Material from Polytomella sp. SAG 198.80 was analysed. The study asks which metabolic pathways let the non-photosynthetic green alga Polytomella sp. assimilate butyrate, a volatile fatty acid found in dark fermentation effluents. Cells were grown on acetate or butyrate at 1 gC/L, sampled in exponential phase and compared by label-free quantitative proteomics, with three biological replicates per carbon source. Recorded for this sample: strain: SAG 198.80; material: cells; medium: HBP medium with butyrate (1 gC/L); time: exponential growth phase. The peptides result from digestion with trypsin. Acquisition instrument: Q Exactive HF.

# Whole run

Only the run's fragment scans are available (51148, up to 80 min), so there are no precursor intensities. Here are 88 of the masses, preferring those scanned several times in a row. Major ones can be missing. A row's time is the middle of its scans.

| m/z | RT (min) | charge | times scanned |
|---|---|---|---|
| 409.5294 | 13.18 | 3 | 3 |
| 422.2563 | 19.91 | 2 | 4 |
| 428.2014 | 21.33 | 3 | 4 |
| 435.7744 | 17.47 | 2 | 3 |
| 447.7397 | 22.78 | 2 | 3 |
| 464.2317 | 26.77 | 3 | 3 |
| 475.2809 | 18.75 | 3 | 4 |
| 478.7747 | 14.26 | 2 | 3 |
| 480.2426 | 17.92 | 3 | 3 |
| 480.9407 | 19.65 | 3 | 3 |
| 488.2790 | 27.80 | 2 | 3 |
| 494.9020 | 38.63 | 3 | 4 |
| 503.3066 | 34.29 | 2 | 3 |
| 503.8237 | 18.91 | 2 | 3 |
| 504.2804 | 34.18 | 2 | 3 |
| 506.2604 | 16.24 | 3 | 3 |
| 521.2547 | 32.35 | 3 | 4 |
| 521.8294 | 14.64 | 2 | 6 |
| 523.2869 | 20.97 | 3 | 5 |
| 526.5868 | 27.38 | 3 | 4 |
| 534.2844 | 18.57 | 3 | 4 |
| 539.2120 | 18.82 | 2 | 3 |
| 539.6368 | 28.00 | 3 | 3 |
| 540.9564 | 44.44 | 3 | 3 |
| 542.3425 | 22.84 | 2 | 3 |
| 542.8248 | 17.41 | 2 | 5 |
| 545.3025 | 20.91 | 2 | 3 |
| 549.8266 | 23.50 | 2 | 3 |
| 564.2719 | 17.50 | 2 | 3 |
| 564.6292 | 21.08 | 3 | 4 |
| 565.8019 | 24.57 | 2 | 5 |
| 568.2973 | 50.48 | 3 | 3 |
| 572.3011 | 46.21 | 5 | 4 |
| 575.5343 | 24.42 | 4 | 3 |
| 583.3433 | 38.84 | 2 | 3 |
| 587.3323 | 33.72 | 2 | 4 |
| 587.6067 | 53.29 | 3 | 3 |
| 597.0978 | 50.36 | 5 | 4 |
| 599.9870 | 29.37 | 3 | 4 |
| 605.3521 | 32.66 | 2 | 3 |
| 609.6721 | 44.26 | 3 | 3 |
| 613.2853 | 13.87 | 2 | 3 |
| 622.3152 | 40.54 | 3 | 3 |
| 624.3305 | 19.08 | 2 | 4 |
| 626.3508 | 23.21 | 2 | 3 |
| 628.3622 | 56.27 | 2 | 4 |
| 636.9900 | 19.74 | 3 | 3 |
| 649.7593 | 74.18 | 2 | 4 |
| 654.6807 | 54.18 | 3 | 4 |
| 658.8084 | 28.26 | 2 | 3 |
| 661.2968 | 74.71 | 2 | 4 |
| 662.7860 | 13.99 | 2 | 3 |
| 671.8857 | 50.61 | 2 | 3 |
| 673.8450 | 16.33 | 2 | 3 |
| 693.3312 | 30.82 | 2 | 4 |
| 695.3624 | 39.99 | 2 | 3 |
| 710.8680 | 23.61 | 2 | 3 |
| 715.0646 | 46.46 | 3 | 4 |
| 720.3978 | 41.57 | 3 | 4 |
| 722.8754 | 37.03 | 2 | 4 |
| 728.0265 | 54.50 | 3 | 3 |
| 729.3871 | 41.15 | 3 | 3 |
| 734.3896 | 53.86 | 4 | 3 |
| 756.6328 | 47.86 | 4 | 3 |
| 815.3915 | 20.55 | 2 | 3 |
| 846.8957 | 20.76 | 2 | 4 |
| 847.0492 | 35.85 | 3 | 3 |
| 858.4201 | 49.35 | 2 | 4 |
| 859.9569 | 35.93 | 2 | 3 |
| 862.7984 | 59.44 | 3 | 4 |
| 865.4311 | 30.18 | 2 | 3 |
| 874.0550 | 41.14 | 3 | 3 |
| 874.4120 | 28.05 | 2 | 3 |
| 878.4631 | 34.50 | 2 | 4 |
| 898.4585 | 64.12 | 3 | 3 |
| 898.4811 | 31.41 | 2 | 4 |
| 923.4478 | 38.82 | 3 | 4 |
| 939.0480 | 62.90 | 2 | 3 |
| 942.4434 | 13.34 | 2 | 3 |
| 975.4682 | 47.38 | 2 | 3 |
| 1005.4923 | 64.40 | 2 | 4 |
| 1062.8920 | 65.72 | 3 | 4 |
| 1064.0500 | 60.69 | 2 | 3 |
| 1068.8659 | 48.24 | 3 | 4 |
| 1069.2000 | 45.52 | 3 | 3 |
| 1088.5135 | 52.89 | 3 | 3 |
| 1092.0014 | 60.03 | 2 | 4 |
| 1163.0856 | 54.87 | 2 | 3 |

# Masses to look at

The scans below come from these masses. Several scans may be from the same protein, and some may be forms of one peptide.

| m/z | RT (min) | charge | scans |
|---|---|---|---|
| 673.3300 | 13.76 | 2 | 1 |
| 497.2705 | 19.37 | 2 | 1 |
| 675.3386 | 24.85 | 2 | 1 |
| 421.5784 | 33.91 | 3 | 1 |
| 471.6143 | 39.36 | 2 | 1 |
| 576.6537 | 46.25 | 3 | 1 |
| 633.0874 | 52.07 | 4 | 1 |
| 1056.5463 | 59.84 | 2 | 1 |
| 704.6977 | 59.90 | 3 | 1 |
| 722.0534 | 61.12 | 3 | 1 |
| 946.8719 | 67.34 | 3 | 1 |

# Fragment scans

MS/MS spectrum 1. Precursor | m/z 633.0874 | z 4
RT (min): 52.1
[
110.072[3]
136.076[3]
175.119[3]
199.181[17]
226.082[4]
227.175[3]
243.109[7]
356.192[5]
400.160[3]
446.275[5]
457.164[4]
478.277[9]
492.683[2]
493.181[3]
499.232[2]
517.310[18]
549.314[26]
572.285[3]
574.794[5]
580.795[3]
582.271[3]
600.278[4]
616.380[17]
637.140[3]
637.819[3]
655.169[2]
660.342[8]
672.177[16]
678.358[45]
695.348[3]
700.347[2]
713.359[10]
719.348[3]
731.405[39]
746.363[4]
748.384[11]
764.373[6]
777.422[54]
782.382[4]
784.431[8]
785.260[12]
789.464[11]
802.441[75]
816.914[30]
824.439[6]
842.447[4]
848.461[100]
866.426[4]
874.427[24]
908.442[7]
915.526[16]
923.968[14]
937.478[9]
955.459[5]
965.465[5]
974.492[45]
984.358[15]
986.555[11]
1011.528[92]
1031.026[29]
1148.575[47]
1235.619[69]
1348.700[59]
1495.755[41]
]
Fragment assignments: 175.119 [y1], 478.277 [y4], 549.314 [y5], 678.358 [y6], 777.422 [y7], 848.461 [y8], 1011.528 [y9], 1148.575 [y10], 574.794 [y10^2+], 1235.619 [y11], 1348.700 [y12], 1495.755 [y13], 748.384 [y13^2+], 816.914 [y14^2+], 874.427 [y15^2+], 923.968 [y16^2+], 974.492 [y17^2+], 1031.026 [y18^2+], 227.175 [b2], 660.342 [y6-18], 199.181 [a2], 243.109 [internal-NQ], 356.192 [internal-INQ], 400.160 [internal-DHF], 499.232 [internal-VDHF], 110.072 [immonium H], 136.076 [immonium Y]
Possible sequences:
#1 LINQLTVDHFLSHYAVEAGFVR (prob. 99%)

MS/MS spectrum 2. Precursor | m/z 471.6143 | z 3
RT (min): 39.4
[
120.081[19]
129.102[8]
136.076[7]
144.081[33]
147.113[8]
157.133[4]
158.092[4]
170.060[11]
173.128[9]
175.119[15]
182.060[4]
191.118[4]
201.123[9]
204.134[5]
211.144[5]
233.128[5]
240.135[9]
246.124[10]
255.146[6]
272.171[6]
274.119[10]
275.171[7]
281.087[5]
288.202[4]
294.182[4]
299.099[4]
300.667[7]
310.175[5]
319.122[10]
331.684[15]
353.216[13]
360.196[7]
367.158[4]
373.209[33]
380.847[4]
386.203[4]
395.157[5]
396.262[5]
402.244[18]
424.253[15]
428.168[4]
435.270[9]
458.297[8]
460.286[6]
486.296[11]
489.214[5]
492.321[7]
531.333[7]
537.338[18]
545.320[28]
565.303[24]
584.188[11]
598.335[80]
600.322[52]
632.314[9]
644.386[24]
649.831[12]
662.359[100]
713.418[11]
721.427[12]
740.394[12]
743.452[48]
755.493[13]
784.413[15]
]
Fragment assignments: 175.119 [y1], 402.244 [y3], 565.303 [y4], 662.359 [y5], 331.684 [y5^2+], 211.144 [b2], 353.216 [b4], 537.338 [b6], 158.092 [y1-17], 240.135 [internal-PAA], 424.253 [internal-PAALA], 136.076 [immonium Y]
Possible sequences:
#1 LPAALALTPYVQR (prob. 99%)

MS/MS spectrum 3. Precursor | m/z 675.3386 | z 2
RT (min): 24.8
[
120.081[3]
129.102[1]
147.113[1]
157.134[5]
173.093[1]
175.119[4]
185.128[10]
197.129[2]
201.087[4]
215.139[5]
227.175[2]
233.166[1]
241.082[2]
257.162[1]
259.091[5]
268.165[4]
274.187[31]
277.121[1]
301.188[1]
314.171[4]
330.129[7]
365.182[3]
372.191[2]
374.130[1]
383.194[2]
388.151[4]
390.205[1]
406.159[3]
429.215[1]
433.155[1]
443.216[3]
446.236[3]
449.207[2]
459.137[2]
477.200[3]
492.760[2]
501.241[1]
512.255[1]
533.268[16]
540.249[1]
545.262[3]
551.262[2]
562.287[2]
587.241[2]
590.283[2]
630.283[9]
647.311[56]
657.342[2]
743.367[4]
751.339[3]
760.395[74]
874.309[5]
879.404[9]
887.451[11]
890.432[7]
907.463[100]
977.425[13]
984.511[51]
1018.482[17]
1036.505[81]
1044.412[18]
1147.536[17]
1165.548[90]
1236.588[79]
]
Fragment assignments: 175.119 [y1], 274.187 [y2], 446.236 [y4], 533.268 [y5], 647.311 [y6], 760.395 [y7], 907.463 [y8], 1036.505 [y9], 1165.548 [y10], 1236.588 [y11], 185.128 [b2], 314.171 [b3], 443.216 [b4], 590.283 [b5], 257.162 [y2-17], 372.191 [y3-17], 630.283 [y6-17], 743.367 [y7-17], 890.432 [y8-17], 1147.536 [y10-18], 157.134 [a2], 562.287 [a5], 173.093 [internal-AE-28], 201.087 [internal-AE], 241.082 [internal-EE-18], 259.091 [internal-EE], 277.121 [internal-EF], 330.129 [internal-AEE], 374.130 [internal-NSGD], 388.151 [internal-EEF-18], 390.205 [internal-EFL], 406.159 [internal-EEF], 477.200 [internal-AEEF], 120.081 [immonium F]
Possible sequences:
#1 IAEEFLNSGDVR (prob. 99%)

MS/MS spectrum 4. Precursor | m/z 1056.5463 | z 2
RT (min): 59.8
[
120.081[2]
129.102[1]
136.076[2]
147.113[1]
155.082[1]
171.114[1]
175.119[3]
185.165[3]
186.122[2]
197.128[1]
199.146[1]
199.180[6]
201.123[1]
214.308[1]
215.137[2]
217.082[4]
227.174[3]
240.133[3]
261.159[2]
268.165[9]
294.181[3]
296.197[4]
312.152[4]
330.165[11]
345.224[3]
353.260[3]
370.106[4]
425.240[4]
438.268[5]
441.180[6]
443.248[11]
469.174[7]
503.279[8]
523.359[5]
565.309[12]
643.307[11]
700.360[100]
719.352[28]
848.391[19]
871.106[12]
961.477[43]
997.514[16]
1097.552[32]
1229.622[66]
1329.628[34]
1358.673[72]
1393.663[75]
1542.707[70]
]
Fragment assignments: 147.113 [y1], 503.279 [y4], 719.352 [y6], 848.391 [y7], 961.477 [y8], 1393.663 [y12], 227.174 [b2], 443.248 [b4], 129.102 [y1-18], 296.197 [b3-18], 425.240 [b4-18], 199.180 [a2], 312.152 [internal-ISE-18], 330.165 [internal-ISE], 120.081 [immonium F], 136.076 [immonium Y]
Possible sequences:
#1 LISELYGDFILESEQIDK (prob. 90%)

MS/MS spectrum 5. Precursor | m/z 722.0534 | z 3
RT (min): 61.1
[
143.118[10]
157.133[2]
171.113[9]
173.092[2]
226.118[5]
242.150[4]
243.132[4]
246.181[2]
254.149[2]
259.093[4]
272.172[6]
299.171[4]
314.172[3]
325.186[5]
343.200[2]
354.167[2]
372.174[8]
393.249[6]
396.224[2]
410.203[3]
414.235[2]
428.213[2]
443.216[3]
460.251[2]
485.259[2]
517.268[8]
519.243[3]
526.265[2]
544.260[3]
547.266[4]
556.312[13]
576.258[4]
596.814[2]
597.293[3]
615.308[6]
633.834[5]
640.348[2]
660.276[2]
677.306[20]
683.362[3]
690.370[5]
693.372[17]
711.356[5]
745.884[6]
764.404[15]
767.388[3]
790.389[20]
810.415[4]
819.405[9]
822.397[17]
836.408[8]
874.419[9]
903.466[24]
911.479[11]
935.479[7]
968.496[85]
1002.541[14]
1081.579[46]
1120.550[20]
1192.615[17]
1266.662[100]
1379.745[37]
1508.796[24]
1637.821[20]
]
Fragment assignments: 246.181 [y2], 393.249 [y3], 556.312 [y4], 693.372 [y5], 764.404 [y6], 911.479 [y7], 968.496 [y8], 1081.579 [y9], 1266.662 [y11], 633.834 [y11^2+], 1379.745 [y12], 690.370 [y12^2+], 1508.796 [y13], 1637.821 [y14], 171.113 [b2], 242.150 [b3], 343.200 [b4], 414.235 [b5], 1192.615 [y10-17], 596.814 [y10-17^2+], 745.884 [y13-18^2+], 810.415 [y14-18^2+], 325.186 [b4-18], 396.224 [b5-18], 767.388 [b8-18], 143.118 [a2], 173.092 [internal-AT], 243.132 [internal-LE], 259.093 [internal-EE], 299.171 [internal-LGQ], 314.172 [internal-ALE], 354.167 [internal-LEE-18], 372.174 [internal-LEE], 410.203 [internal-YFV], 428.213 [internal-ELGQ], 443.216 [internal-ALEE], 485.259 [internal-LEEL], 547.266 [internal-HYFV]
Possible sequences:
#1 AVATALEELGQLGFAHYFVK (prob. 99%)

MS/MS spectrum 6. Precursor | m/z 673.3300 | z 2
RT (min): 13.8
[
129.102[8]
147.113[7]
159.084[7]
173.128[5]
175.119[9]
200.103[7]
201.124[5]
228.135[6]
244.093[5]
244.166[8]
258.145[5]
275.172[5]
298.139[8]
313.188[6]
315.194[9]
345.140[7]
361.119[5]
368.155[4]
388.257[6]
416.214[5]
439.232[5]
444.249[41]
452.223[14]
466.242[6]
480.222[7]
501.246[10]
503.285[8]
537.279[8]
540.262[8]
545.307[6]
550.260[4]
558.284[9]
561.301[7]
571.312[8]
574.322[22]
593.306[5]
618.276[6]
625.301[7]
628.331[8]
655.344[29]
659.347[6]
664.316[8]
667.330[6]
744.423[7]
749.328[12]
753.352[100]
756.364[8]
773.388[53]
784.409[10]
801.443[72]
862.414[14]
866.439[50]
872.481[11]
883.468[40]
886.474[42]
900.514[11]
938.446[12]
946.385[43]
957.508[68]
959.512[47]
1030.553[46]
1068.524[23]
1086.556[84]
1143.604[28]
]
Fragment assignments: 175.119 [y1], 466.242 [y4], 537.279 [y5], 753.352 [y7], 866.439 [y8], 480.222 [b4], 593.306 [b5], 862.414 [b8-18], 201.124 [a2], 452.223 [a4]
Possible sequences:
#1 LDNHISEASGFR (prob. 90%)
Looks chimeric with: IAQASAQVADLQK (2+, m/z 671.87): 147.113 [y1], 275.172 [y2], 313.188 [b3], 388.257 [y3], 503.285 [y4], 574.322 [y5], 801.443 [y7], 872.481 [y8], 959.512 [y9], 1030.553 [y10]

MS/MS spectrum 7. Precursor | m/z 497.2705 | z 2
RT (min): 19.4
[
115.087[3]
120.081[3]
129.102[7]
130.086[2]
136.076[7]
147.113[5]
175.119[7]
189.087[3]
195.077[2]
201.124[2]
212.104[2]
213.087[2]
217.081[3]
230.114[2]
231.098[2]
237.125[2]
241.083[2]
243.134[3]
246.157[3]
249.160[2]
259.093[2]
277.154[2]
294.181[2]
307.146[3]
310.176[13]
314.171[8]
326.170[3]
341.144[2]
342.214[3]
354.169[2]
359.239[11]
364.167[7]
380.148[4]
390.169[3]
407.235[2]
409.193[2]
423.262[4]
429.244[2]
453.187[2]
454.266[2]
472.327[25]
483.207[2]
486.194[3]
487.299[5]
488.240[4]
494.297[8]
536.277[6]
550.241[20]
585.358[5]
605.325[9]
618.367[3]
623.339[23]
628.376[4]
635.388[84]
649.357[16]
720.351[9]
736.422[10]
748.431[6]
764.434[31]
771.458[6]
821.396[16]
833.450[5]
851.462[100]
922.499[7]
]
Fragment assignments: 175.119 [y1], 246.157 [y2], 359.239 [y3], 472.327 [y4], 635.388 [y5], 764.434 [y6], 851.462 [y7], 922.499 [y8], 230.114 [b3], 342.214 [y3-17], 618.367 [y5-17], 833.450 [y7-18], 212.104 [b3-18], 341.144 [b4-18], 115.087 [a2], 189.087 [internal-SE-28], 217.081 [internal-SE], 249.160 [internal-YL-28], 277.154 [internal-YL], 380.148 [internal-SEY], 136.076 [immonium Y]
Possible sequences:
#1 AASEYLLAR (prob. 99%)

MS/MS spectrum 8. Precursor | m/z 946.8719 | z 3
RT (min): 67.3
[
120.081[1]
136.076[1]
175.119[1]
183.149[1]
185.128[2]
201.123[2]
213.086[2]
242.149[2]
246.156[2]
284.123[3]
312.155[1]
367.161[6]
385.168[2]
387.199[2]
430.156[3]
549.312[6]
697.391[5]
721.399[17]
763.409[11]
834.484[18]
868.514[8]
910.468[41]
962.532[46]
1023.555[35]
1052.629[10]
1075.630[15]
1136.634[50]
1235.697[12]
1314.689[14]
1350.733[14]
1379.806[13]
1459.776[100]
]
Fragment assignments: 175.119 [y1], 246.156 [y2], 721.399 [y6], 834.484 [y7], 962.532 [y8], 1075.630 [y9], 1459.776 [y13], 185.128 [b2], 1052.629 [b10], 1379.806 [b13], 201.123 [internal-LS], 213.086 [internal-PD], 242.149 [internal-IQ], 284.123 [internal-PDA], 312.155 [internal-DVP], 385.168 [internal-PDAT], 120.081 [immonium F]
Possible sequences:
#1 ALVEGLKDLLLDVPDATIQLSQFIAR (prob. 90%)

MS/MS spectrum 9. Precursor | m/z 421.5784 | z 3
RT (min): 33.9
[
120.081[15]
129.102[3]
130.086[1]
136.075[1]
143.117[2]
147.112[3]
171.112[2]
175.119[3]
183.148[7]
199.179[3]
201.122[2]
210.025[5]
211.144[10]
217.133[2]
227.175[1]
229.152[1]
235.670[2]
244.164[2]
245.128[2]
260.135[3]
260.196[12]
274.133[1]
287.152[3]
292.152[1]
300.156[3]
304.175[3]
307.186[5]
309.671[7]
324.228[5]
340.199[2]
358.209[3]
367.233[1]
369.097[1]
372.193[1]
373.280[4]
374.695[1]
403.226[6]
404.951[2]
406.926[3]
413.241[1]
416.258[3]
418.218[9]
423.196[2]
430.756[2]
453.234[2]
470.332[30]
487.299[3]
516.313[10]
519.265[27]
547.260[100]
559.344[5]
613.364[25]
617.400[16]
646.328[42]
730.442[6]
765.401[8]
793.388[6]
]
Fragment assignments: 147.112 [y1], 260.196 [y2], 373.280 [y3], 470.332 [y4], 235.670 [y4^2+], 617.400 [y5], 304.175 [b2], 418.218 [b3], 547.260 [b4], 274.133 [b4^2+], 646.328 [b5], 129.102 [y1-18], 130.086 [y1-17], 287.152 [b2-17], 519.265 [a4], 183.148 [internal-PL-28], 211.144 [internal-PL], 217.133 [internal-FP-28], 245.128 [internal-FP], 358.209 [internal-FPL], 120.081 [immonium F]
Possible sequences:
#1 FRNEVFPLLK (prob. 99%)
Looks chimeric with: LIPLLDR (2+, m/z 420.27): 175.119 [y1], 227.175 [b2], 324.228 [b3], 403.226 [y3], 516.313 [y4], 613.364 [y5]

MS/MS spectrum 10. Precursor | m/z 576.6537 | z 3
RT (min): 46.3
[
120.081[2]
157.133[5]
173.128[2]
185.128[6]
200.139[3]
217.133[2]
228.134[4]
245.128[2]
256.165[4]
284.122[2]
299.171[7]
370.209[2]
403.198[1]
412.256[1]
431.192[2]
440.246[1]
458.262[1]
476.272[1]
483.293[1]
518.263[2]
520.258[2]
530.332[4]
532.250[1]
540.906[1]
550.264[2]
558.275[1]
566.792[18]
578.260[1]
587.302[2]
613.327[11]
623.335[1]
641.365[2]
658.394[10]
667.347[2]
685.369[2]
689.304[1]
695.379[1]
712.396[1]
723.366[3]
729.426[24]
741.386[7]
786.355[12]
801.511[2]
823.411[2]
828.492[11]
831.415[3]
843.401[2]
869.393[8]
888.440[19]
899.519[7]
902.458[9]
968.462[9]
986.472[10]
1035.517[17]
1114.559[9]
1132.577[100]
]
Fragment assignments: 476.272 [y4], 613.327 [y5], 741.386 [y6], 1035.517 [y8], 518.263 [y8^2+], 1132.577 [y9], 566.792 [y9^2+], 623.335 [y10^2+], 185.128 [b2], 256.165 [b3], 483.293 [b5], 458.262 [y4-18], 723.366 [y6-18], 1114.559 [y9-18], 558.275 [y9-17^2+], 157.133 [a2], 200.139 [internal-LN-28], 217.133 [internal-PF-28], 228.134 [internal-LN], 245.128 [internal-PF], 299.171 [internal-ALN], 370.209 [internal-AALN], 412.256 [internal-ALNL], 520.258 [internal-PFFQ], 786.355 [internal-PFFQHE], 120.081 [immonium F]
Possible sequences:
#1 LAALNLPFFQHETVK (prob. 99%)

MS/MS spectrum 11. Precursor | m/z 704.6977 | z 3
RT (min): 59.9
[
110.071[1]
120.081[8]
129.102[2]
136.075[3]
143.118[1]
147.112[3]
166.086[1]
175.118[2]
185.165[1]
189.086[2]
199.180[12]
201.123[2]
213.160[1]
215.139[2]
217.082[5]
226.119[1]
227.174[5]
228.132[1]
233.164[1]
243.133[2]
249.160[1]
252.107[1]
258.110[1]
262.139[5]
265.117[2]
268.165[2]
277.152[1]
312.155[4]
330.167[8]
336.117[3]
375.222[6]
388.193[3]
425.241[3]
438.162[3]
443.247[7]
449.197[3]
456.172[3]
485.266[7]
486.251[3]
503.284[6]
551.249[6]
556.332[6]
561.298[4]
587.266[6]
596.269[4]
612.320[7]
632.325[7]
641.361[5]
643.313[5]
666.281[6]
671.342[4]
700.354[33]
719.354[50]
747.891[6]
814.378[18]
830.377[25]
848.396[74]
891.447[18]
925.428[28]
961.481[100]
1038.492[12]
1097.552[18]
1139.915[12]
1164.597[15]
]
Same neutral mass as scan 4, in a different charge state and at about the same time. The peaks in common include that scan's b2, b4, y1, y4, y6, y7 and y8.
Fragment assignments: 147.112 [y1], 262.139 [y2], 375.222 [y3], 503.284 [y4], 632.325 [y5], 719.354 [y6], 848.396 [y7], 961.481 [y8], 227.174 [b2], 443.247 [b4], 556.332 [b5], 891.447 [b8], 129.102 [y1-18], 485.266 [y4-18], 486.251 [y4-17], 425.241 [b4-18], 199.180 [a2], 189.086 [internal-SE-28], 201.123 [internal-IS], 215.139 [internal-EL-28], 217.082 [internal-SE], 243.133 [internal-EL], 249.160 [internal-LY-28], 277.152 [internal-LY], 312.155 [internal-ISE-18], 330.167 [internal-ISE], 336.117 [internal-YGD], 120.081 [immonium F], 136.075 [immonium Y]
Possible sequences:
#1 LISELYGDFILESEQIDK (prob. 99%)

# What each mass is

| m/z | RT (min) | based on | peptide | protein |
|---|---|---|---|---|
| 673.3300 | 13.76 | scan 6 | LDNHISEASGFR | MI domain-containing protein (A0A7S0VHJ9) |
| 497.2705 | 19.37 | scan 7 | AASEYLLAR | MI domain-containing protein (A0A7S0VHJ9) |
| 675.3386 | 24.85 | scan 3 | IAEEFLNSGDVR | MI domain-containing protein (A0A7S0VHJ9) |
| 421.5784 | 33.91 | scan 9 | FRNEVFPLLK | MI domain-containing protein (A0A7S0VHJ9) |
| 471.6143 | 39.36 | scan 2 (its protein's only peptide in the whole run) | LPAALALTPYVQR | DUF1279 domain-containing protein (A0A7S0URE8) (rests on one peptide) |
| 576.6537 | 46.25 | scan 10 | LAALNLPFFQHETVK | MI domain-containing protein (A0A7S0VHJ9) |
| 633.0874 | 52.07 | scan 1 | LINQLTVDHFLSHYAVEAGFVR | MI domain-containing protein (A0A7S0VHJ9) |
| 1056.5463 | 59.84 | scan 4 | LISELYGDFILESEQIDK | MI domain-containing protein (A0A7S0VHJ9) |
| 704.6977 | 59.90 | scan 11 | LISELYGDFILESEQIDK | MI domain-containing protein (A0A7S0VHJ9) |
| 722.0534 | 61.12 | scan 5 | AVATALEELGQLGFAHYFVK | MI domain-containing protein (A0A7S0VHJ9) |
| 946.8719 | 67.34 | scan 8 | ALVEGLKDLLLDVPDATIQLSQFIAR | MI domain-containing protein (A0A7S0VHJ9) |

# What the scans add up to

- Scans 1, 3, 4, 5, 6, 7, 8, 9, 10 and 11: 9 peptides of MI domain-containing protein (PPAR00522_LOCUS18291, A0A7S0VHJ9, Polytomella parva). These scans cover residues 35-46, 114-145, 165-182, 186-211, 288-302, 362-371, 526-547 and 603-611 of its 873 residues.